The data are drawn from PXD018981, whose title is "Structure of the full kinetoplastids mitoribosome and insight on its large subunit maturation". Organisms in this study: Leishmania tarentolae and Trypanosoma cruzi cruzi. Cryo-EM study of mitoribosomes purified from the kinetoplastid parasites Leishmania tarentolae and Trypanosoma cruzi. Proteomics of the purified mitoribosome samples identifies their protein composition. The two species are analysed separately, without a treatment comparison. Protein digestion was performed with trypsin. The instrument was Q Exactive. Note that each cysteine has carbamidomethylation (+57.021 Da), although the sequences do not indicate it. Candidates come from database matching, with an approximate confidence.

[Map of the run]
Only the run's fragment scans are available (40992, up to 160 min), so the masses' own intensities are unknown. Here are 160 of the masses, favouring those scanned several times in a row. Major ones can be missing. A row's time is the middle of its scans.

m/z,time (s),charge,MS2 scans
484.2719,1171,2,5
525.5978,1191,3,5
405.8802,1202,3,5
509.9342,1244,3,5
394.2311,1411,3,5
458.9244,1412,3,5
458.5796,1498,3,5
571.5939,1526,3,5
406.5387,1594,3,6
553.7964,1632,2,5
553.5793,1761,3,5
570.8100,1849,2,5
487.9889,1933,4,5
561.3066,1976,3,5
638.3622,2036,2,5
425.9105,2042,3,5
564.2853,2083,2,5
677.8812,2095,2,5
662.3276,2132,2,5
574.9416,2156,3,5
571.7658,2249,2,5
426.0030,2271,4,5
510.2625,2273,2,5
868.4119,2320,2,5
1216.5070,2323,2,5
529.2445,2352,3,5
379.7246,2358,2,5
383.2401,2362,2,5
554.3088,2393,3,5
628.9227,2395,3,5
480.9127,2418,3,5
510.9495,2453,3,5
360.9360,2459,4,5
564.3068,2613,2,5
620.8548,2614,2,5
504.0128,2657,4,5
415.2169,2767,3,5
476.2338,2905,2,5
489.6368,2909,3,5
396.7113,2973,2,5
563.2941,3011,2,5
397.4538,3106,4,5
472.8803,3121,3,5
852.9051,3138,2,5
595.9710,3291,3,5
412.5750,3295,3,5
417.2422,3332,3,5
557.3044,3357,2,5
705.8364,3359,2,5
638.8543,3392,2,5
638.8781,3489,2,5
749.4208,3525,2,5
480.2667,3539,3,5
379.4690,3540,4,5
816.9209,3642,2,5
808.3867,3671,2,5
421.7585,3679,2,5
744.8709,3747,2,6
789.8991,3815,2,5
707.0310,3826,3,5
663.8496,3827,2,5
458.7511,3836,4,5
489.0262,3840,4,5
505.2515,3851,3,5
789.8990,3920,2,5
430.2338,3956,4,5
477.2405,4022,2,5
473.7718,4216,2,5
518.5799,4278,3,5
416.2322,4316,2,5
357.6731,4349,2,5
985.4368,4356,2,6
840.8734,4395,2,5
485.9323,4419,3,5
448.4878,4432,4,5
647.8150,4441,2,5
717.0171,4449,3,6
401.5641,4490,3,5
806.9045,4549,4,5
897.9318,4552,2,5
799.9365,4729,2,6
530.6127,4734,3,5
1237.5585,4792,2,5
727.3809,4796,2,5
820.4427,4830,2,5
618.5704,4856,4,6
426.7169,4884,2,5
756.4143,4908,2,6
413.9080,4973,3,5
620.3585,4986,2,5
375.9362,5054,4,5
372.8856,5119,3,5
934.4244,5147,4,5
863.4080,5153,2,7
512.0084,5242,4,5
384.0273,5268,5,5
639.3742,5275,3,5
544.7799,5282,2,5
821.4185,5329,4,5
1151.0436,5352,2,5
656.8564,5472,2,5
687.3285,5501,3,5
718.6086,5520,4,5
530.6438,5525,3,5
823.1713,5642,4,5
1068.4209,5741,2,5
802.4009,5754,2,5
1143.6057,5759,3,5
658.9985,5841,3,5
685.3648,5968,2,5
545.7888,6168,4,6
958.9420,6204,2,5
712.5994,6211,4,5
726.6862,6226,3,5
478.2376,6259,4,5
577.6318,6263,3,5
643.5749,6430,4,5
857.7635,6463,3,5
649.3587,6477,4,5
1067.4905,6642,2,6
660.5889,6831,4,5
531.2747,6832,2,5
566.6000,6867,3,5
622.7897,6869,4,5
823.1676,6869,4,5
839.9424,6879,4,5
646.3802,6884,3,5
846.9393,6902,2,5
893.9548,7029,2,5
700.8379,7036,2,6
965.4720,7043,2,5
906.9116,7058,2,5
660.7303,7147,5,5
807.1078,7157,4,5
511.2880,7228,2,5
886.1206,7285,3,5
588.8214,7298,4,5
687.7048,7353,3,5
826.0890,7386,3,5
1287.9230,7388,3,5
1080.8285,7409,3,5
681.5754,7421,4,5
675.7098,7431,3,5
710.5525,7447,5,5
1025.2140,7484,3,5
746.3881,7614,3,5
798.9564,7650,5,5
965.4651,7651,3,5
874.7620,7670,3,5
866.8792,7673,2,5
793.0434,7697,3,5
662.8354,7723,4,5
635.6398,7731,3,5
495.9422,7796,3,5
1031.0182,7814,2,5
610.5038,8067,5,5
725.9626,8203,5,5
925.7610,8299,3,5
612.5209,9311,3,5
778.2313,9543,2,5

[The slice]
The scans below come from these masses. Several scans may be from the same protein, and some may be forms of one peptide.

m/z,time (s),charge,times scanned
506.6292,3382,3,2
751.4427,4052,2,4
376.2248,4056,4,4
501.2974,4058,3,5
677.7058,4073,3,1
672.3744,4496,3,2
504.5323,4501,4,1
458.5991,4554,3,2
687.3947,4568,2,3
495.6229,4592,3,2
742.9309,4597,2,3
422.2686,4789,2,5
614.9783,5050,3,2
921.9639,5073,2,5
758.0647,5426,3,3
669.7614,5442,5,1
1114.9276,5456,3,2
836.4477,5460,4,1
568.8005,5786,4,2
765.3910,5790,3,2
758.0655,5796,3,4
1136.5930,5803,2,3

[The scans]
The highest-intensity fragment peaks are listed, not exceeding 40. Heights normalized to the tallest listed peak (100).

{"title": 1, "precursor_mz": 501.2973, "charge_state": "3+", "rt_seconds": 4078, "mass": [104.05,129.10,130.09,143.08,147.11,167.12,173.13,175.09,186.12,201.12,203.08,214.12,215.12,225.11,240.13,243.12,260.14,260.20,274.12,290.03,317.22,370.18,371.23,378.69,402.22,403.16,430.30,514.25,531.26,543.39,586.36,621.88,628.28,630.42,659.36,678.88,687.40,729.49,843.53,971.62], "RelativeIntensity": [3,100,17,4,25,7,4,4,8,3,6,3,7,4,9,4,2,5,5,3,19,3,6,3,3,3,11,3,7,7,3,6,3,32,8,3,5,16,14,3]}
Annotation: 104.05: imm M, 129.10: y1-H2O+, 130.09: y1-NH3+, 143.08: int. AA, 147.11: y1+, 173.13: int. SL-CO, 175.09: int. MA-CO, 186.12: int. NV-CO, 201.12: int. SL, 203.08: int. MA, 214.12: int. NV, 243.12: b2-NH3+, 260.14: b2+, 260.20: y2+, 274.12: int. MAA, 317.22: y3+, 371.23: int. SLIG, 378.69: b7-NH3++, 402.22: b4+, 403.16: int. MAAE, 430.30: y4+, 531.26: b5+, 543.39: y5+, 586.36: y11++, 621.88: y12++, 630.42: y6+, 659.36: b6+, 678.88: y13-NH3++, 687.40: y13++, 729.49: y7+, 843.53: y8+, 971.62: y9+
Call: KMAAEKNVSLIGIK [almost certain, 99%]

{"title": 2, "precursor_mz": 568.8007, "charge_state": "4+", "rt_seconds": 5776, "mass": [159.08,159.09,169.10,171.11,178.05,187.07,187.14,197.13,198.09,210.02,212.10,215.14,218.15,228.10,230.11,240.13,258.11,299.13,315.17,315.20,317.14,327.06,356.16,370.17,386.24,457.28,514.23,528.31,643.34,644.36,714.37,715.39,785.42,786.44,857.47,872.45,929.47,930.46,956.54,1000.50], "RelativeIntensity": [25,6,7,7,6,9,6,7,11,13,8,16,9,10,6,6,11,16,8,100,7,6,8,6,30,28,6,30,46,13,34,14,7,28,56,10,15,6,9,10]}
Annotation: 159.08: int. AS, 169.10: int. AP, 171.11: int. VA, 187.07: int. AD, 187.14: a2+, 197.13: b2-H2O+, 212.10: int. GTA-H2O, 215.14: b2+, 218.15: y2+, 230.11: int. GTA, 240.13: int. AAP, 258.11: int. AAD, 315.17: int. VASG, 315.20: y3+, 317.14: int. ASGT, 386.24: y4+, 457.28: y5+, 528.31: y6+, 643.34: y7+, 644.36: b6+, 714.37: y8+, 715.39: b7+, 785.42: y9+, 786.44: b8+, 857.47: b9+, 872.45: y10+, 929.47: y11+, 956.54: b10+, 1000.50: y12+
Call: ITSKDVAAAVASGTAGSAADAAAPAK [almost certain, 99%]

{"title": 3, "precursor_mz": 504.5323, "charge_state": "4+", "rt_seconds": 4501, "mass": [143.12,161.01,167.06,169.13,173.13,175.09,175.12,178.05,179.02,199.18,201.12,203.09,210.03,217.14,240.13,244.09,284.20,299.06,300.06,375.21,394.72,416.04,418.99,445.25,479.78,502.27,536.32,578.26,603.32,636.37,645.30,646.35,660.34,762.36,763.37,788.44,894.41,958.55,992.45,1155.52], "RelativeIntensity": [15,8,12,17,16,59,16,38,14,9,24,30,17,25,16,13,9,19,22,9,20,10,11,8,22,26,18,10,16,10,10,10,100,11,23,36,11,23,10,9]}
Annotation: 173.13: int. SL-CO, 175.09: a2+, 175.12: y1+, 201.12: int. SL, 203.09: b2+, 284.20: int. LIG, 394.72: y9++, 445.25: y5+, 479.78: y11++, 502.27: y6+, 536.32: y12++, 603.32: y7+, 636.37: y14++, 645.30: b6+, 660.34: y8+, 788.44: y9+, 958.55: y11+
Call: MAAEKNVSLIGIKGTGGGVGR [almost certain, 99%]

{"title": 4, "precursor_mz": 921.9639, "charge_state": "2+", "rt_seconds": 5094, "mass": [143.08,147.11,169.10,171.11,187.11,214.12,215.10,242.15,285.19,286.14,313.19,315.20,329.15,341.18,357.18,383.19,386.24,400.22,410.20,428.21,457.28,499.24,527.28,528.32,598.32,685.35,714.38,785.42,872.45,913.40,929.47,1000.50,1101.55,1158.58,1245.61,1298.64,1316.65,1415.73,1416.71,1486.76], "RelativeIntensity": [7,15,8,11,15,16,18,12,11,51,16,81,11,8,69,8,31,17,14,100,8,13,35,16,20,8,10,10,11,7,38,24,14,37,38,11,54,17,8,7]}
Relative to scan 2, this peptide measures about 429.26 Da lighter. Recurring here: that scan's y4+, y5+, y6+, y8+, y9+, y10+, y11+ and y12+. Moved by the same mass: that scan's b6+ to 215.10 (b2+ here), b8+ to 357.18 (b4+ here), b9+ to 428.21 (b5+ here), b10+ to 527.28 (b6+ here).
Annotation: 143.08: int. AA, 147.11: y1+, 169.10: int. AP, 171.11: int. VA, 187.11: a2+, 214.12: int. AAA, 215.10: b2+, 242.15: int. VAA, 286.14: b3+, 313.19: int. VAAA, 315.20: y3+, 329.15: int. AADA, 357.18: b4+, 386.24: y4+, 400.22: a5+, 410.20: b5-H2O+, 428.21: b5+, 457.28: y5+, 527.28: b6+, 528.32: y6+, 598.32: b7+, 685.35: b8+, 714.38: y8+, 785.42: y9+, 872.45: y10+, 929.47: y11+, 1000.50: y12+, 1101.55: y13+, 1158.58: y14+, 1245.61: y15+, 1298.64: y16-H2O+, 1316.65: y16+, 1415.73: y17+, 1486.76: y18+
Call: DVAAAVASGTAGSAADAAAPAK [almost certain, 99%]

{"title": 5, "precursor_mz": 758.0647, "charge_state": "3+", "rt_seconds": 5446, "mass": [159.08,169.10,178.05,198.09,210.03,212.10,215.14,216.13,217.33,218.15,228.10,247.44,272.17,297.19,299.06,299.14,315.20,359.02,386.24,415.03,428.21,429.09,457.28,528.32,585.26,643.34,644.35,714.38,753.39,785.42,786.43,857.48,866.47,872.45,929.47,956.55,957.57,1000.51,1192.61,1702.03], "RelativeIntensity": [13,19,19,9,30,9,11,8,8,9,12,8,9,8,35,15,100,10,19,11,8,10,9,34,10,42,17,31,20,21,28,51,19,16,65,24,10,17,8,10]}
The same neutral mass as scan 2, at another charge, but 6 min earlier. Shared peaks include scan 2's y5+, y6+, y7+, y8+, y9+, y10+, y11+ and y12+.
Annotation: 159.08: int. AS, 169.10: int. AP, 215.14: b2+, 216.13: int. SK, 218.15: y2+, 297.19: y3-H2O+, 315.20: y3+, 386.24: y4+, 428.21: y10-NH3++, 457.28: y5+, 528.32: y6+, 643.34: y7+, 644.35: b6+, 714.38: y8+, 785.42: y9+, 786.43: b8+, 857.48: b9+, 872.45: y10+, 929.47: y11+, 956.55: b10+, 1000.51: y12+
Call: ITSKDVAAAVASGTAGSAADAAAPAK [almost certain, 99%]

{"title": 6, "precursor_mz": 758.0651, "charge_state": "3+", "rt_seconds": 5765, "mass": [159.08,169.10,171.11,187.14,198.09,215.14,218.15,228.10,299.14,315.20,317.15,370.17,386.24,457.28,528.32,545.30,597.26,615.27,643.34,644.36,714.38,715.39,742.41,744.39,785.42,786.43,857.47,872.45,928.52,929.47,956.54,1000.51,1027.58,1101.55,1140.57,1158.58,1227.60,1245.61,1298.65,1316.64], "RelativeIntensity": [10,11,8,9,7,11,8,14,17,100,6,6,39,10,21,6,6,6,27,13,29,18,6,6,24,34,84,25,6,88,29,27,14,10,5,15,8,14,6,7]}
Same neutral mass as scan 2, in a different charge state and at about the same time. Recurring here: scan 2's y5+, y6+, y7+, y8+, y9+, y10+, y11+ and y12+.
Annotation: 159.08: int. AS, 169.10: int. AP, 171.11: int. VA, 187.14: a2+, 215.14: b2+, 218.15: y2+, 315.20: y3+, 317.15: int. ASGT, 386.24: y4+, 457.28: y5+, 528.32: y6+, 545.30: b5+, 643.34: y7+, 644.36: b6+, 714.38: y8+, 715.39: b7+, 744.39: b17++, 785.42: y9+, 786.43: b8+, 857.47: b9+, 872.45: y10+, 929.47: y11+, 956.54: b10+, 1000.51: y12+, 1027.58: b11+, 1101.55: y13+, 1140.57: y14-H2O+, 1158.58: y14+, 1227.60: y15-H2O+, 1245.61: y15+, 1316.64: y16+
Call: ITSKDVAAAVASGTAGSAADAAAPAK [almost certain, 99%]

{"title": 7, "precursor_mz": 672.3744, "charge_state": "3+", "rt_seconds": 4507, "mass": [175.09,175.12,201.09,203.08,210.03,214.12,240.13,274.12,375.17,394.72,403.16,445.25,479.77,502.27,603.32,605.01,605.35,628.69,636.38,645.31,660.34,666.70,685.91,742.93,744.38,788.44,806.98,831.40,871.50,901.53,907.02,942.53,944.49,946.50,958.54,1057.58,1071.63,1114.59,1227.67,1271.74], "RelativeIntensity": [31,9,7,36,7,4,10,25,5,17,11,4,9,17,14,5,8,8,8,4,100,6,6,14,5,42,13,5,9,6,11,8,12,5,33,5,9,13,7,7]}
The same neutral mass as scan 3, in a different charge state and at about the same time. The peaks in common include scan 3's y6+, y7+, y8+, y9+, y9++, y11+, y11++ and y14++.
Annotation: 175.09: a2+, 175.12: y1+, 201.09: int. AE, 203.08: b2+, 214.12: int. NV, 274.12: b3+, 375.17: a4+, 394.72: y9++, 403.16: b4+, 445.25: y5+, 479.77: y11++, 502.27: y6+, 603.32: y7+, 605.01: y19+++, 605.35: y19+++ 13C, 628.69: y20+++, 636.38: y14++, 645.31: b6+, 660.34: y8+, 666.70: precursor-NH3+++, 685.91: y15++, 742.93: y16++, 744.38: b7+, 788.44: y9+, 806.98: y17++, 831.40: b8+, 871.50: y18++, 901.53: y10+, 907.02: y19++, 942.53: y20++, 944.49: b9+, 958.54: y11+, 1057.58: b10+, 1071.63: y12+, 1114.59: b11+, 1227.67: b12+, 1271.74: y14+
Call: MAAEKNVSLIGIKGTGGGVGR [almost certain, 99%]

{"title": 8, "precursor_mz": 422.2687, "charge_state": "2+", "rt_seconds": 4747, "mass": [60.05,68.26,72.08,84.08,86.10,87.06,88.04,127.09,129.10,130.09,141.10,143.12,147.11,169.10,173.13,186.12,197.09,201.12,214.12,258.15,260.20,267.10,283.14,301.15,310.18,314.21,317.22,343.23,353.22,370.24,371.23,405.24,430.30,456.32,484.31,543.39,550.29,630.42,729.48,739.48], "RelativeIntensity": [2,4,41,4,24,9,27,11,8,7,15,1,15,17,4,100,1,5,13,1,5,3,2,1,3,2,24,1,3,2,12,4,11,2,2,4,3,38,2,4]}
Compared with scan 1, this peptide measures about 658.35 Da lighter. The peaks in common include scan 1's y1+, y2+, y3+, y4+, y5+, y6+ and y7+.
Annotation: 60.05: imm S, 72.08: imm V, 84.08: imm K-NH3, 86.10: imm L/I, 87.06: a1+, 129.10: y1-H2O+, 130.09: y1-NH3+, 147.11: y1+, 173.13: int. SL-CO, 186.12: a2+, 197.09: b2-NH3+, 201.12: int. SL, 214.12: b2+, 260.20: y2+, 283.14: b3-H2O+, 301.15: b3+, 314.21: int. SLI, 317.22: y3+, 371.23: int. SLIG, 430.30: y4+, 543.39: y5+, 630.42: y6+, 729.48: y7+
Call: NVSLIGIK [almost certain, 99%]

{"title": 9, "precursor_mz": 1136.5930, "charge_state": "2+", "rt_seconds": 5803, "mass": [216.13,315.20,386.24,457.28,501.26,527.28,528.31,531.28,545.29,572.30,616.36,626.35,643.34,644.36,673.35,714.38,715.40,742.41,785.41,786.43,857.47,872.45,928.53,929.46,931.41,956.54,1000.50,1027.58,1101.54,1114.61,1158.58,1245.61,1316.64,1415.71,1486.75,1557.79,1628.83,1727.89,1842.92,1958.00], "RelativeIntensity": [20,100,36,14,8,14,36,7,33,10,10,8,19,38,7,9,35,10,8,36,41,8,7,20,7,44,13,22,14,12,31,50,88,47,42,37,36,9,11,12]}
The same neutral mass as scan 5, at another charge, but 6 min later. The peaks in common include that scan's y5+, y6+, y7+, y8+, y9+, y10+, y11+ and y12+.
Annotation: 216.13: int. SK, 315.20: y3+, 386.24: y4+, 457.28: y5+, 527.28: b5-H2O+, 528.31: y6+, 545.29: b5+, 626.35: b6-H2O+, 643.34: y7+, 644.36: b6+, 714.38: y8+, 715.40: b7+, 785.41: y9+, 786.43: b8+, 857.47: b9+, 872.45: y10+, 929.46: y11+, 956.54: b10+, 1000.50: y12+, 1027.58: b11+, 1114.61: b12+, 1158.58: y14+, 1245.61: y15+, 1316.64: y16+, 1415.71: y17+, 1486.75: y18+, 1557.79: y19+, 1628.83: y20+, 1727.89: y21+, 1842.92: y22+, 1958.00: b23+
Call: ITSKDVAAAVASGTAGSAADAAAPAK [almost certain, 99%]

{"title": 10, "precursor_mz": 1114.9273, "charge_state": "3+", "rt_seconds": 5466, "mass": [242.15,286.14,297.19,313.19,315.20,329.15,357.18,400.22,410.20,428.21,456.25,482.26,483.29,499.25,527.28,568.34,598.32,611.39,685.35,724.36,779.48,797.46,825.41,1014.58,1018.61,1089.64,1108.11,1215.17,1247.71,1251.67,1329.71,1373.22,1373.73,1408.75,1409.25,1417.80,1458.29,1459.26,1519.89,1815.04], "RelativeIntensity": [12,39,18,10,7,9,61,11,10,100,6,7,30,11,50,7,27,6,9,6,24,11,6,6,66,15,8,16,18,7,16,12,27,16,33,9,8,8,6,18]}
Compared with scan 4, the neutral mass is about 1499.85 Da heavier. Shared peaks include scan 4's b3+, b4+, b5+, b6+, b7+, b8+ and y3+.
Annotation: 242.15: y5++, 286.14: b3+, 297.19: y3-H2O+, 313.19: int. VAAA, 315.20: y3+, 329.15: int. AADA, 357.18: b4+, 400.22: a5+, 410.20: b5-H2O+, 428.21: b5+, 483.29: y5+, 527.28: b6+, 568.34: int. PAKTAV, 598.32: b7+, 611.39: y6+, 685.35: b8+, 724.36: b9-H2O+, 779.48: y8+, 825.41: b10-H2O+, 1014.58: y23++, 1018.61: y11+, 1089.64: y12+, 1215.17: y28++, 1247.71: y14+, 1329.71: y31++, 1373.22: y32++, 1373.73: y32++ 13C, 1408.75: y33++, 1409.25: y33++ 13C, 1417.80: y16+, 1458.29: y34++, 1815.04: y20+
Call: DVAAAVASGTAGSAADAAAPAKTAVSAAPAAPAKPAPAK [highly likely, 90%]

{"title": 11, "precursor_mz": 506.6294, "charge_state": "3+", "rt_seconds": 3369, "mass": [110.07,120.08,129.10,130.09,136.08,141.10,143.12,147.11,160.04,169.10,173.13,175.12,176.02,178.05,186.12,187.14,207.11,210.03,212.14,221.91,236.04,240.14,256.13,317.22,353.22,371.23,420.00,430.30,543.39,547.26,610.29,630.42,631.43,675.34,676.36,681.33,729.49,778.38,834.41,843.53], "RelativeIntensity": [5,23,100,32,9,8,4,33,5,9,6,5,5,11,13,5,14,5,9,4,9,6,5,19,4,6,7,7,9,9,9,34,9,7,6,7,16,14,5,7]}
Relative to scan 1, the neutral mass is about 16.00 Da heavier. Shared peaks include scan 1's y1+, y3+, y4+, y5+, y6+, y7+ and y8+. Moved by the same mass: that scan's b5+ to 547.26, b6+ to 675.34.
Annotation: 129.10: y1-H2O+, 130.09: y1-NH3+, 147.11: y1+, 212.14: b2-CH4SO+, 317.22: y3+, 371.23: int. SLIG, 430.30: y4+, 543.39: y5+, 547.26: b5+, 630.42: y6+, 675.34: b6+, 729.49: y7+, 843.53: y8+
Call: KM(ox)AAEKNVSLIGIK [almost certain, 99%]

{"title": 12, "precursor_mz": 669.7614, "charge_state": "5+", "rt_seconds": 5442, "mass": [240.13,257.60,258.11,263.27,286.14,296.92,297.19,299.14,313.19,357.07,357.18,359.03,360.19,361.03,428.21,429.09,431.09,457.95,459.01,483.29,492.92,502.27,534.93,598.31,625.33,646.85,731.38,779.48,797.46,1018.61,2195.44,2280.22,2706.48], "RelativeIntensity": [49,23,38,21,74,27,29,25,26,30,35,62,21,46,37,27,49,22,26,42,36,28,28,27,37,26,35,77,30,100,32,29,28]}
Annotation: 240.13: int. AAP, 258.11: int. AAD, 286.14: b3+, 297.19: y3-H2O+, 313.19: int. VAAA, 357.18: b4+, 428.21: b5+, 483.29: y5+, 779.48: y8+, 1018.61: y11+
Call: DVAAAVASGTAGSAADAAAPAKTAVSAAPAAPAKPAPAK picked at isotope +2 [about even, 60%]

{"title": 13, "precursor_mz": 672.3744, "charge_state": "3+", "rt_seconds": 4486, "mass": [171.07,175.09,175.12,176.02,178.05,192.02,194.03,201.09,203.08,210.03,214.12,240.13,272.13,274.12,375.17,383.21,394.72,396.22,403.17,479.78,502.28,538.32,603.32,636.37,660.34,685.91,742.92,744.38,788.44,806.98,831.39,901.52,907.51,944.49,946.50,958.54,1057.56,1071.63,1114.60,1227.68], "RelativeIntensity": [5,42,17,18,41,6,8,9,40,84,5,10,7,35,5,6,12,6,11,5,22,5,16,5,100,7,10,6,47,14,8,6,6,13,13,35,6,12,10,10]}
Same precursor as scan 7 and at about the same time. Recurring here: scan 7's y10+, y11+, y11++, y12+, y14++, y15++, y16++ and y17++.
Annotation: 175.09: a2+, 175.12: y1+, 201.09: int. AE, 203.08: b2+, 214.12: int. NV, 272.13: int. AAE, 274.12: b3+, 375.17: a4+, 394.72: y9++, 403.17: b4+, 479.78: y11++, 502.28: y6+, 603.32: y7+, 636.37: y14++, 660.34: y8+, 685.91: y15++, 742.92: y16++, 744.38: b7+, 788.44: y9+, 806.98: y17++, 901.52: y10+, 944.49: b9+, 958.54: y11+, 1057.56: b10+, 1071.63: y12+, 1114.60: b11+, 1227.68: b12+
Call: MAAEKNVSLIGIKGTGGGVGR [almost certain, 99%]

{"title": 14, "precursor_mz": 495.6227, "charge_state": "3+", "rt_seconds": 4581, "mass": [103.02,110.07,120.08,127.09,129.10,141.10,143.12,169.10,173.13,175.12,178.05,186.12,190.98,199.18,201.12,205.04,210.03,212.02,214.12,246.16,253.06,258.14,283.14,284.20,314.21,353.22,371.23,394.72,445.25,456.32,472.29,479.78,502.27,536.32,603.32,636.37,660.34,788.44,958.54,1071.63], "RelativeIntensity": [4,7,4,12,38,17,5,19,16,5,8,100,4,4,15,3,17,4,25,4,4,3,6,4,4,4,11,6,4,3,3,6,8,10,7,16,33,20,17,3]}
Against scan 3, the neutral mass is about 530.25 Da lighter. Shared peaks include that scan's y7+, y8+, y9+, y9++, y11+, y11++, y12++ and y14++.
Annotation: 173.13: int. SL-CO, 175.12: y1+, 186.12: a2+, 201.12: int. SL, 214.12: b2+, 283.14: b3-H2O+, 284.20: int. LIG, 314.21: int. SLI, 371.23: int. SLIG, 394.72: y9++, 445.25: y5+, 479.78: y11++, 502.27: y6+, 536.32: y12++, 603.32: y7+, 636.37: y14++, 660.34: y8+, 788.44: y9+, 958.54: y11+, 1071.63: y12+
Call: NVSLIGIKGTGGGVGR [almost certain, 99%]

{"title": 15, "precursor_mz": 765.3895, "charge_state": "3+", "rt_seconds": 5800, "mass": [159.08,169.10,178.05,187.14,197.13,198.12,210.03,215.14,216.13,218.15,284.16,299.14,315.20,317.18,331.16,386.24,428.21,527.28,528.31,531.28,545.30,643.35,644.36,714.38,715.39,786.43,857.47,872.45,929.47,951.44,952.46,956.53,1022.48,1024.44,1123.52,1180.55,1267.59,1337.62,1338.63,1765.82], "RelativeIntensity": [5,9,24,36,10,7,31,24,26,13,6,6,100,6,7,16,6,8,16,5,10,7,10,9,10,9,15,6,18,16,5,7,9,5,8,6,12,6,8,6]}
Annotation: nothing assigned
Call: unidentified

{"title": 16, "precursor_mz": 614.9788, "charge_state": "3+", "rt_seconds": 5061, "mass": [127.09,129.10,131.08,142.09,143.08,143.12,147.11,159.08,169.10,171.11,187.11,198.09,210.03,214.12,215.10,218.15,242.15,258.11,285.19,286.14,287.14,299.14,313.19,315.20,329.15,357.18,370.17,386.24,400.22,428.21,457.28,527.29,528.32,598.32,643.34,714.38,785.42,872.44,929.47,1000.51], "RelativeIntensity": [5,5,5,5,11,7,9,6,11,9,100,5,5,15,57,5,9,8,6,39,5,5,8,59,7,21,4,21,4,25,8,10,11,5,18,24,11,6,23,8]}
The same neutral mass as scan 4, at another charge. Recurring here: that scan's y4+, y5+, y6+, y8+, y9+, y10+, y11+ and y12+.
Annotation: 129.10: y1-H2O+, 131.08: int. AS-CO, 143.08: int. AA, 143.12: int. VA-CO, 147.11: y1+, 159.08: int. AS, 169.10: int. AP, 171.11: int. VA, 187.11: a2+, 214.12: int. AAA, 215.10: b2+, 218.15: y2+, 242.15: int. VAA, 258.11: int. AAD, 286.14: b3+, 313.19: int. VAAA, 315.20: y3+, 329.15: int. AADA, 357.18: b4+, 386.24: y4+, 400.22: a5+, 428.21: b5+, 457.28: y5+, 527.29: b6+, 528.32: y6+, 598.32: b7+, 643.34: y7+, 714.38: y8+, 785.42: y9+, 872.44: y10+, 929.47: y11+, 1000.51: y12+
Call: DVAAAVASGTAGSAADAAAPAK [almost certain, 99%]

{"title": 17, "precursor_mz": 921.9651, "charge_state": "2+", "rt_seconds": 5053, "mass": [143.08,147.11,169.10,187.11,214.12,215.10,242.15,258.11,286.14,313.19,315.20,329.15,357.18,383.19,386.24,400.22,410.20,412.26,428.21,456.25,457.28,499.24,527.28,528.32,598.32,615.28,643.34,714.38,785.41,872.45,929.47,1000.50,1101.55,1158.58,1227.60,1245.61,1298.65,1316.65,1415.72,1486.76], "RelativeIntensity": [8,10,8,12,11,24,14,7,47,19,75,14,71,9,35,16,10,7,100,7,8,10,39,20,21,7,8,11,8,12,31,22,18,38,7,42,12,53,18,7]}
Same neutral mass as scan 16, in a different charge state and at about the same time. Shared peaks include scan 16's y5+, y6+, y7+, y8+, y9+, y10+, y11+ and y12+.
Annotation: 143.08: int. AA, 147.11: y1+, 169.10: int. AP, 187.11: a2+, 214.12: int. AAA, 215.10: b2+, 242.15: int. VAA, 258.11: int. AAD, 286.14: b3+, 313.19: int. VAAA, 315.20: y3+, 329.15: int. AADA, 357.18: b4+, 386.24: y4+, 400.22: a5+, 410.20: b5-H2O+, 428.21: b5+, 457.28: y5+, 527.28: b6+, 528.32: y6+, 598.32: b7+, 643.34: y7+, 714.38: y8+, 785.41: y9+, 872.45: y10+, 929.47: y11+, 1000.50: y12+, 1101.55: y13+, 1158.58: y14+, 1227.60: y15-H2O+, 1245.61: y15+, 1298.65: y16-H2O+, 1316.65: y16+, 1415.72: y17+, 1486.76: y18+
Call: DVAAAVASGTAGSAADAAAPAK [almost certain, 99%]

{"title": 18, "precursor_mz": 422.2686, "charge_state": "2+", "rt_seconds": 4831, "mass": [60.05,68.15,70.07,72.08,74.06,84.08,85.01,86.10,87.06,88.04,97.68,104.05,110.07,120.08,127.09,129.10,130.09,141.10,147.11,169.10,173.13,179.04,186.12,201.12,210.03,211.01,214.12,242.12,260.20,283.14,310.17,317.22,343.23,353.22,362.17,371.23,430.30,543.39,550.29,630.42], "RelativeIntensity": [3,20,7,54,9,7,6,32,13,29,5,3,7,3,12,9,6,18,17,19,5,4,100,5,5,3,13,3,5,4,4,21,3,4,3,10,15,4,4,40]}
The same precursor as scan 8. Recurring here: scan 8's b2+, y1+, y2+, y3+, y4+, y5+ and y6+.
Annotation: 60.05: imm S, 72.08: imm V, 84.08: imm K-NH3, 86.10: imm L/I, 87.06: a1+, 129.10: y1-H2O+, 130.09: y1-NH3+, 147.11: y1+, 173.13: int. SL-CO, 186.12: a2+, 201.12: int. SL, 214.12: b2+, 260.20: y2+, 283.14: b3-H2O+, 317.22: y3+, 371.23: int. SLIG, 430.30: y4+, 543.39: y5+, 630.42: y6+
Call: NVSLIGIK [almost certain, 99%]

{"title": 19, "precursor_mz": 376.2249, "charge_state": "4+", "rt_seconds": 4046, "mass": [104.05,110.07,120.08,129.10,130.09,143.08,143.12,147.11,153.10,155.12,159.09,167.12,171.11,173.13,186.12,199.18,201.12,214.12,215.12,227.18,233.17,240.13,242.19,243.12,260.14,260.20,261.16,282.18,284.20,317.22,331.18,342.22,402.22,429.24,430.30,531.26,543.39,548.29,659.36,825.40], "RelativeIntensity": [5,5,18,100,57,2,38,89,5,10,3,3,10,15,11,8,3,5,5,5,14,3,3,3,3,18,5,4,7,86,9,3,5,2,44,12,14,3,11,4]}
The same neutral mass as scan 1, in a different charge state. Shared peaks include scan 1's b4+, b5+, b6+, y1+, y2+, y3+, y4+ and y5+.
Annotation: 104.05: imm M, 129.10: y1-H2O+, 130.09: y1-NH3+, 143.08: int. AA, 143.12: int. IG-CO, 147.11: y1+, 171.11: int. IG, 173.13: int. SL-CO, 186.12: int. NV-CO, 199.18: int. LI-CO, 201.12: int. SL, 214.12: int. NV, 227.18: int. LI, 242.19: y2-H2O+, 243.12: b2-NH3+, 260.14: b2+, 260.20: y2+, 284.20: int. LIG, 317.22: y3+, 331.18: b3+, 342.22: int. KNV, 402.22: b4+, 429.24: int. KNVS, 430.30: y4+, 531.26: b5+, 543.39: y5+, 659.36: b6+
Call: KMAAEKNVSLIGIK [almost certain, 99%]

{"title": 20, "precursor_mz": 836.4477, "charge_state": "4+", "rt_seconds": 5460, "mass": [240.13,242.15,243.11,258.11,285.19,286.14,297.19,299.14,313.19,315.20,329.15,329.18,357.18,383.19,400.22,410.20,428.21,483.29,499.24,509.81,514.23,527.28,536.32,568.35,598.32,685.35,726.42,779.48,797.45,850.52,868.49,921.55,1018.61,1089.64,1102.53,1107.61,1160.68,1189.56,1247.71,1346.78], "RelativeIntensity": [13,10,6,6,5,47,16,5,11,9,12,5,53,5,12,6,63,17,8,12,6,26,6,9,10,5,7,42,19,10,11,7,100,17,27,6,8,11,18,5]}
Same neutral mass as scan 10, at another charge and at about the same time. Shared peaks include that scan's b8+, y3+, y5+, y5++, y8+, y11+, y12+ and y14+.
Annotation: 240.13: int. AAP, 242.15: y5++, 258.11: int. AAD, 286.14: b3+, 297.19: y3-H2O+, 313.19: int. VAAA, 315.20: y3+, 329.15: int. AADA, 329.18: a4+, 357.18: b4+, 400.22: a5+, 410.20: b5-H2O+, 428.21: b5+, 483.29: y5+, 509.81: y11++, 527.28: b6+, 536.32: int. PAAPAK, 568.35: int. PAKTAV, 598.32: b7+, 685.35: b8+, 779.48: y8+, 850.52: y9+, 921.55: y10+, 1018.61: y11+, 1089.64: y12+, 1107.61: y25++, 1160.68: y13+, 1247.71: y14+, 1346.78: y15+
Call: DVAAAVASGTAGSAADAAAPAKTAVSAAPAAPAKPAPAK [highly likely, 90%]

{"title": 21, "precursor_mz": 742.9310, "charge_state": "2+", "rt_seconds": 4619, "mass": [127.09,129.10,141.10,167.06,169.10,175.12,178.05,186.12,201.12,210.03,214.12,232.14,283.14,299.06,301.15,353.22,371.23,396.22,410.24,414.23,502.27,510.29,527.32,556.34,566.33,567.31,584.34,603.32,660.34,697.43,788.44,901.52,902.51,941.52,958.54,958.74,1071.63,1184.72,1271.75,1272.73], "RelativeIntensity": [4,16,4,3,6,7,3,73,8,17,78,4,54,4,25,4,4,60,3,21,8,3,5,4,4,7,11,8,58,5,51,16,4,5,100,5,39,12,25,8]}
The same neutral mass as scan 14, in a different charge state. Shared peaks include scan 14's b2+, y1+, y6+, y7+, y8+, y9+, y11+ and y12+.
Annotation: 175.12: y1+, 186.12: a2+, 201.12: int. SL, 214.12: b2+, 232.14: y2+, 283.14: b3-H2O+, 301.15: b3+, 371.23: int. SLIG, 396.22: b4-H2O+, 414.23: b4+, 502.27: y6+, 510.29: b5-NH3+, 527.32: b5+, 556.34: a6+, 566.33: b6-H2O+, 567.31: b6-NH3+, 584.34: b6+, 603.32: y7+, 660.34: y8+, 697.43: b7+, 788.44: y9+, 901.52: y10+, 941.52: y11-NH3+, 958.54: y11+, 1071.63: y12+, 1184.72: y13+, 1271.75: y14+
Call: NVSLIGIKGTGGGVGR [almost certain, 99%]

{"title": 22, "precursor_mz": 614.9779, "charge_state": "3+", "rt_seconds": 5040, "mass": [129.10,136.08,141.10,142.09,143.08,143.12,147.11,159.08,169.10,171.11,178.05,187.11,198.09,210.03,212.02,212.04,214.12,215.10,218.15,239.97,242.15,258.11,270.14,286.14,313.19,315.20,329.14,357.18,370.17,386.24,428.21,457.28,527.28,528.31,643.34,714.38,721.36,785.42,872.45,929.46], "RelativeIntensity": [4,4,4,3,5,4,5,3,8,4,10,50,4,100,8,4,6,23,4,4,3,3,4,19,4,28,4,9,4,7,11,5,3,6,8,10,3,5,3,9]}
Same neutral mass as scan 4, at another charge. Recurring here: scan 4's y3+, y4+, y5+, y6+, y8+, y9+, y10+ and y11+.
Annotation: 129.10: y1-H2O+, 141.10: int. AP-CO, 143.08: int. AA, 143.12: int. VA-CO, 147.11: y1+, 159.08: int. AS, 169.10: int. AP, 171.11: int. VA, 187.11: a2+, 214.12: int. AAA, 215.10: b2+, 218.15: y2+, 242.15: int. VAA, 258.11: int. AAD, 286.14: b3+, 313.19: int. VAAA, 315.20: y3+, 329.14: int. AADA, 357.18: b4+, 386.24: y4+, 428.21: b5+, 457.28: y5+, 527.28: b6+, 528.31: y6+, 643.34: y7+, 714.38: y8+, 785.42: y9+, 872.45: y10+, 929.46: y11+
Call: DVAAAVASGTAGSAADAAAPAK [almost certain, 99%]

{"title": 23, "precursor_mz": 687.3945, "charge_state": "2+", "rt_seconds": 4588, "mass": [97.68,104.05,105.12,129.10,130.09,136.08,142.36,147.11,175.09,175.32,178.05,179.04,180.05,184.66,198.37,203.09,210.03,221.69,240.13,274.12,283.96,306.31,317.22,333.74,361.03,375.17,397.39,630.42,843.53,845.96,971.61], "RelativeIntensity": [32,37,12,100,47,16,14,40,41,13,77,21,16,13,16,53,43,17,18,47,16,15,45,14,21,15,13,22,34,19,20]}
Relative to scan 1, this peptide measures about 128.10 Da lighter. Shared peaks include scan 1's y1+, y3+, y6+ and y8+. Moved by the same mass: that scan's b4+ to 274.12 (b3+ here).
Annotation: 104.05: imm M, 129.10: y1-H2O+, 130.09: y1-NH3+, 147.11: y1+, 175.09: a2+, 203.09: b2+, 274.12: b3+, 317.22: y3+, 630.42: y6+, 843.53: y8+
Call: MAAEKNVSLIGIK [almost certain, 99%]

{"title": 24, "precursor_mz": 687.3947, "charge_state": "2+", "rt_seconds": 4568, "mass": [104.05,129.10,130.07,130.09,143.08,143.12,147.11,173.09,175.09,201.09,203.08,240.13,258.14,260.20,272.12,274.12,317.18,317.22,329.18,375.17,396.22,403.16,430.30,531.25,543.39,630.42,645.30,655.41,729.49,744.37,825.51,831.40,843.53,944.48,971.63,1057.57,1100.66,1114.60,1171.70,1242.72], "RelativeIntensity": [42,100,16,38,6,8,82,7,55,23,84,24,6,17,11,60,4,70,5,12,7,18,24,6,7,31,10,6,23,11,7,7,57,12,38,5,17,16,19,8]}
Same precursor as scan 23 and at about the same time. Shared peaks include scan 23's b2+, b3+, y1+, y3+, y6+ and y8+.
Annotation: 104.05: imm M, 129.10: y1-H2O+, 130.09: y1-NH3+, 143.08: int. AA, 147.11: y1+, 173.09: int. AE-CO, 175.09: a2+, 201.09: int. AE, 203.08: b2+, 240.13: int. EK-H2O, 258.14: int. EK, 260.20: y2+, 272.12: int. AAE, 274.12: b3+, 317.22: y3+, 329.18: int. AEK, 375.17: a4+, 403.16: b4+, 430.30: y4+, 531.25: b5+, 543.39: y5+, 630.42: y6+, 645.30: b6+, 729.49: y7+, 744.37: b7+, 825.51: y8-H2O+, 831.40: b8+, 843.53: y8+, 944.48: b9+, 971.63: y9+, 1057.57: b10+, 1100.66: y10+, 1114.60: b11+, 1171.70: y11+
Call: MAAEKNVSLIGIK [almost certain, 99%]

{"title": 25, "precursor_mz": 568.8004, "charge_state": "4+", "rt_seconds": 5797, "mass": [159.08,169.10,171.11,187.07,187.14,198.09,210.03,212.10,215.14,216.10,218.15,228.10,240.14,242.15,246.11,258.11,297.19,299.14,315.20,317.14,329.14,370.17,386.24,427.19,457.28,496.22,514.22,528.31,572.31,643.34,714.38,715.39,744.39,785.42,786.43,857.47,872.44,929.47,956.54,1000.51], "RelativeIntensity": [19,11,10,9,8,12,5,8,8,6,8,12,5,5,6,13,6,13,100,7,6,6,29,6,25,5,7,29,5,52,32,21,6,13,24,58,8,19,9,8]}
Same neutral mass as scan 5, at another charge, but 6 min later. Shared peaks include scan 5's y5+, y6+, y7+, y8+, y9+, y10+, y11+ and y12+.
Annotation: 159.08: int. AS, 169.10: int. AP, 171.11: int. VA, 187.07: int. AD, 187.14: a2+, 198.09: int. ASG-H2O, 215.14: b2+, 216.10: int. ASG, 218.15: y2+, 228.10: int. SGT-H2O, 240.14: int. AAP, 242.15: int. VAA, 246.11: int. SGT, 258.11: int. AAD, 297.19: y3-H2O+, 315.20: y3+, 317.14: int. ASGT, 329.14: int. AADA, 386.24: y4+, 457.28: y5+, 528.31: y6+, 643.34: y7+, 714.38: y8+, 715.39: b7+, 744.39: b17++, 785.42: y9+, 786.43: b8+, 857.47: b9+, 872.44: y10+, 929.47: y11+, 956.54: b10+, 1000.51: y12+
Call: ITSKDVAAAVASGTAGSAADAAAPAK [almost certain, 99%]

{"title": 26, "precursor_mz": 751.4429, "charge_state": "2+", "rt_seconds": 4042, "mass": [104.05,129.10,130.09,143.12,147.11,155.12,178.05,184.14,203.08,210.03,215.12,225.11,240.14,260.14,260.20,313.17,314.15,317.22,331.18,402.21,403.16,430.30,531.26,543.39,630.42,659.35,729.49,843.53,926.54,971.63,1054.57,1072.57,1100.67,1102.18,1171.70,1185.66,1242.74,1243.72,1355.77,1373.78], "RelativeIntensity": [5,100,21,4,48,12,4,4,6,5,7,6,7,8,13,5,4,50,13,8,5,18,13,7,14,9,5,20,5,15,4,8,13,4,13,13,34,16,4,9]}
The same neutral mass as scan 19, at another charge and at about the same time. The peaks in common include scan 19's b4+, b5+, b6+, y1+, y2+, y3+, y4+ and y5+.
Annotation: 104.05: imm M, 129.10: y1-H2O+, 130.09: y1-NH3+, 147.11: y1+, 203.08: int. MA, 260.14: b2+, 260.20: y2+, 313.17: b3-H2O+, 314.15: b3-NH3+, 317.22: y3+, 331.18: b3+, 402.21: b4+, 403.16: int. MAAE, 430.30: y4+, 531.26: b5+, 543.39: y5+, 630.42: y6+, 659.35: b6+, 729.49: y7+, 843.53: y8+, 971.63: y9+, 1054.57: b10-H2O+, 1072.57: b10+, 1100.67: y10+, 1171.70: y11+, 1185.66: b11+, 1242.74: y12+, 1355.77: b13+, 1373.78: y13+
Call: KMAAEKNVSLIGIK [almost certain, 99%]

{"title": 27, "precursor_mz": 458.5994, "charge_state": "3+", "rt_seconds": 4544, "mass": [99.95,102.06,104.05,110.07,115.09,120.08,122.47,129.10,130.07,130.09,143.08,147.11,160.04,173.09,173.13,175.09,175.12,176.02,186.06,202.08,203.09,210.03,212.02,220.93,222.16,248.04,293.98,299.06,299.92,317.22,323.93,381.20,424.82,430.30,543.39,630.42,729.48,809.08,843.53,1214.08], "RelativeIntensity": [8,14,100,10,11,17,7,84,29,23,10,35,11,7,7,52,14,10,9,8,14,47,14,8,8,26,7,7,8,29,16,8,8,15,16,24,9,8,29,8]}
The same neutral mass as scan 24, in a different charge state and at about the same time. Shared peaks include scan 24's b2+, y1+, y3+, y4+, y5+, y6+, y7+ and y8+.
Annotation: 102.06: imm E, 104.05: imm M, 115.09: int. AA-CO, 129.10: y1-H2O+, 130.09: y1-NH3+, 143.08: int. AA, 147.11: y1+, 175.09: a2+, 203.09: b2+, 317.22: y3+, 430.30: y4+, 543.39: y5+, 630.42: y6+, 729.48: y7+, 843.53: y8+
Call: MAAEKNVSLIGIK [almost certain, 99%]

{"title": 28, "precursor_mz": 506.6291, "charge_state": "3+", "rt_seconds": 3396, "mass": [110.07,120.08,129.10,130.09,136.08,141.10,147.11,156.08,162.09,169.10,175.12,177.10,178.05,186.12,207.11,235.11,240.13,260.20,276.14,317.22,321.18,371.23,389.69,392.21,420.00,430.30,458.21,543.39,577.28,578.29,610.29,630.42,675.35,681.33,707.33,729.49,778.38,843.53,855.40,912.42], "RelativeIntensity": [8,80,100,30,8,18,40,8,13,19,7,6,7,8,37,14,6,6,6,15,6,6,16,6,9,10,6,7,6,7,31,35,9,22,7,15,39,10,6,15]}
The same precursor as scan 11 and at about the same time. Shared peaks include scan 11's b6+, y1+, y3+, y4+, y5+, y6+, y7+ and y8+.
Annotation: 129.10: y1-H2O+, 130.09: y1-NH3+, 147.11: y1+, 260.20: y2+, 276.14: b2+, 317.22: y3+, 371.23: int. SLIG, 430.30: y4+, 543.39: y5+, 630.42: y6+, 675.35: b6+, 729.49: y7+, 843.53: y8+
Call: KM(ox)AAEKNVSLIGIK [almost certain, 99%]

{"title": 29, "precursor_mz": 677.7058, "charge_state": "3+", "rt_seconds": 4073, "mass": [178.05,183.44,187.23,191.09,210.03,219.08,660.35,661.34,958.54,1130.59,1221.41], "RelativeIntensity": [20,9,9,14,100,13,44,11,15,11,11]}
Against scan 7, this peptide measures about 15.99 Da heavier. Shared peaks include scan 7's y8+ and y11+. Moved by the same mass: that scan's b2+ to 219.08, b11+ to 1130.59.
Annotation: 191.09: a2+, 219.08: b2+, 660.35: y8+, 958.54: y11+, 1130.59: b11+
Call: M(ox)AAEKNVSLIGIKGTGGGVGR [about even, 60%]

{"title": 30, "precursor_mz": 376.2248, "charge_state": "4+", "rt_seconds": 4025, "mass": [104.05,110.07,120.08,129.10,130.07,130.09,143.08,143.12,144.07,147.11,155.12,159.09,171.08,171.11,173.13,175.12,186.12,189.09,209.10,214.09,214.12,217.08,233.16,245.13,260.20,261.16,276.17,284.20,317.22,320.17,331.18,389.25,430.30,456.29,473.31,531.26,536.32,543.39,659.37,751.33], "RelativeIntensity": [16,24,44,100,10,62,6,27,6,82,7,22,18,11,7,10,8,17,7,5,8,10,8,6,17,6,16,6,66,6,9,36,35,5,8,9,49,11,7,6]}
The same neutral mass as scan 1, in a different charge state. The peaks in common include that scan's b5+, y1+, y2+, y3+, y4+ and y5+.
Annotation: 104.05: imm M, 129.10: y1-H2O+, 130.09: y1-NH3+, 147.11: y1+, 260.20: y2+, 284.20: int. LIG, 317.22: y3+, 331.18: b3+, 430.30: y4+, 531.26: b5+, 543.39: y5+
Call: KMAAEKNVSLIGIK [almost certain, 99%]

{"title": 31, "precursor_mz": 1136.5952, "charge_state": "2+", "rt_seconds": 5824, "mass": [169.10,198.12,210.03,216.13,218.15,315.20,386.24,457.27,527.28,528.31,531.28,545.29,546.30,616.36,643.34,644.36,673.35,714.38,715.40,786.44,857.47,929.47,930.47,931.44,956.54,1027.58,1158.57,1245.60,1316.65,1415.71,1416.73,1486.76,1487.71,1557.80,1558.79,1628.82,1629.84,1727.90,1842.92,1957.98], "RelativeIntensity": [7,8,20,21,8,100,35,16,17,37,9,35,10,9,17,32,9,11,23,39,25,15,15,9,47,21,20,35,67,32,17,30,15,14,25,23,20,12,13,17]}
The same neutral mass as scan 2, at another charge. The peaks in common include scan 2's y2+, y3+, y4+, y5+, y6+, y7+, y8+ and y11+.
Annotation: 169.10: int. AP, 198.12: int. SK-H2O, 216.13: int. SK, 218.15: y2+, 315.20: y3+, 386.24: y4+, 457.27: y5+, 527.28: b5-H2O+, 528.31: y6+, 545.29: b5+, 616.36: a6+, 643.34: y7+, 644.36: b6+, 714.38: y8+, 715.40: b7+, 786.44: b8+, 857.47: b9+, 929.47: y11+, 956.54: b10+, 1027.58: b11+, 1158.57: y14+, 1245.60: y15+, 1316.65: y16+, 1415.71: y17+, 1486.76: y18+, 1557.80: y19+, 1558.79: b18+, 1628.82: y20+, 1629.84: b19+, 1727.90: y21+, 1842.92: y22+, 1957.98: b23+
Call: ITSKDVAAAVASGTAGSAADAAAPAK [almost certain, 99%]

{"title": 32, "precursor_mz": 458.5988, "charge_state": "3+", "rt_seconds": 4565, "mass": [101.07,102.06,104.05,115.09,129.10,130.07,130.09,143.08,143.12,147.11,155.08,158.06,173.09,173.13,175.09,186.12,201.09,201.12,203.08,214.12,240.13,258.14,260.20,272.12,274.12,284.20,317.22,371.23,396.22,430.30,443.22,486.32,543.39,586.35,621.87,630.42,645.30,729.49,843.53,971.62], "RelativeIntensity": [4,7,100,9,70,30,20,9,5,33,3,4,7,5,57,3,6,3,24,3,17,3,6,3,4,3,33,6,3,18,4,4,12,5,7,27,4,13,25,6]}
The same neutral mass as scan 23, at another charge and at about the same time. The peaks in common include scan 23's b2+, b3+, y1+, y3+, y6+ and y8+.
Annotation: 102.06: imm E, 104.05: imm M, 115.09: int. AA-CO, 129.10: y1-H2O+, 130.09: y1-NH3+, 143.08: int. AA, 147.11: y1+, 173.09: int. AE-CO, 173.13: int. SL-CO, 175.09: a2+, 186.12: int. NV-CO, 201.09: int. AE, 201.12: int. SL, 203.08: b2+, 214.12: int. NV, 240.13: int. EK-H2O, 258.14: int. EK, 260.20: y2+, 272.12: int. AAE, 274.12: b3+, 284.20: int. LIG, 317.22: y3+, 371.23: int. SLIG, 430.30: y4+, 443.22: int. AEKN, 486.32: y9++, 543.39: y5+, 586.35: y11++, 621.87: y12++, 630.42: y6+, 645.30: b6+, 729.49: y7+, 843.53: y8+, 971.62: y9+
Call: MAAEKNVSLIGIK [almost certain, 99%]

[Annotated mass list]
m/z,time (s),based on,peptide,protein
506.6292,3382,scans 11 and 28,KM(ox)AAEKNVSLIGIK,Dihydrolipoamide acetyltransferase component of pyruvate dehydrogenase complex (A0A640KUM4)
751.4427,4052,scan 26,KMAAEKNVSLIGIK,Dihydrolipoamide acetyltransferase component of pyruvate dehydrogenase complex (A0A640KUM4)
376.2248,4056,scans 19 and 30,KMAAEKNVSLIGIK,Dihydrolipoamide acetyltransferase component of pyruvate dehydrogenase complex (A0A640KUM4)
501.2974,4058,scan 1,KMAAEKNVSLIGIK,Dihydrolipoamide acetyltransferase component of pyruvate dehydrogenase complex (A0A640KUM4)
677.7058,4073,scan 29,M(ox)AAEKNVSLIGIKGTGGGVGR (uncertain),"Dihydrolipoamide acetyltransferase component of pyruvate dehydrogenase complex (A0A640KUM4), if the peptide is right"
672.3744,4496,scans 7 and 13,MAAEKNVSLIGIKGTGGGVGR,Dihydrolipoamide acetyltransferase component of pyruvate dehydrogenase complex (A0A640KUM4)
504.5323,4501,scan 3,MAAEKNVSLIGIKGTGGGVGR,Dihydrolipoamide acetyltransferase component of pyruvate dehydrogenase complex (A0A640KUM4)
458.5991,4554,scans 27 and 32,MAAEKNVSLIGIK,Dihydrolipoamide acetyltransferase component of pyruvate dehydrogenase complex (A0A640KUM4)
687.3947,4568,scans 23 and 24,MAAEKNVSLIGIK,Dihydrolipoamide acetyltransferase component of pyruvate dehydrogenase complex (A0A640KUM4)
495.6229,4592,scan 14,NVSLIGIKGTGGGVGR,Dihydrolipoamide acetyltransferase component of pyruvate dehydrogenase complex (A0A640KUM4)
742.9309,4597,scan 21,NVSLIGIKGTGGGVGR,Dihydrolipoamide acetyltransferase component of pyruvate dehydrogenase complex (A0A640KUM4)
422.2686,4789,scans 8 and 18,NVSLIGIK,Dihydrolipoamide acetyltransferase component of pyruvate dehydrogenase complex (A0A640KUM4)
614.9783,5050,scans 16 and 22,DVAAAVASGTAGSAADAAAPAK,Dihydrolipoamide acetyltransferase component of pyruvate dehydrogenase complex (A0A640KUM4)
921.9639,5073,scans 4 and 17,DVAAAVASGTAGSAADAAAPAK,Dihydrolipoamide acetyltransferase component of pyruvate dehydrogenase complex (A0A640KUM4)
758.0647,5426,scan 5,ITSKDVAAAVASGTAGSAADAAAPAK,Dihydrolipoamide acetyltransferase component of pyruvate dehydrogenase complex (A0A640KUM4)
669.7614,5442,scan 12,DVAAAVASGTAGSAADAAAPAKTAVSAAPAAPAKPAPAK picked at isotope +2 (uncertain),"Dihydrolipoamide acetyltransferase component of pyruvate dehydrogenase complex (A0A640KUM4), if the peptide is right"
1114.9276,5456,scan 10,DVAAAVASGTAGSAADAAAPAKTAVSAAPAAPAKPAPAK,Dihydrolipoamide acetyltransferase component of pyruvate dehydrogenase complex (A0A640KUM4)
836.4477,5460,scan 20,DVAAAVASGTAGSAADAAAPAKTAVSAAPAAPAKPAPAK,Dihydrolipoamide acetyltransferase component of pyruvate dehydrogenase complex (A0A640KUM4)
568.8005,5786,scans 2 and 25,ITSKDVAAAVASGTAGSAADAAAPAK,Dihydrolipoamide acetyltransferase component of pyruvate dehydrogenase complex (A0A640KUM4)
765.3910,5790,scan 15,unlabelled,-
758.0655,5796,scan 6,ITSKDVAAAVASGTAGSAADAAAPAK,Dihydrolipoamide acetyltransferase component of pyruvate dehydrogenase complex (A0A640KUM4)
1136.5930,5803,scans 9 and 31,ITSKDVAAAVASGTAGSAADAAAPAK,Dihydrolipoamide acetyltransferase component of pyruvate dehydrogenase complex (A0A640KUM4)

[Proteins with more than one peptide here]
- Scans 1, 2, 3, 4, 5, 6, 7, 8, 9, 10, 11, 13, 14, 16, 17, 18, 19, 20, 21, 22, 23, 24, 25, 26, 27, 28, 30, 31 and 32: 8 peptides of Dihydrolipoamide acetyltransferase component of pyruvate dehydrogenase complex (LtaPh_3627200, A0A640KUM4). These scans cover residues 156-220 of its 463 residues. Scans 12 and 29 may belong here too.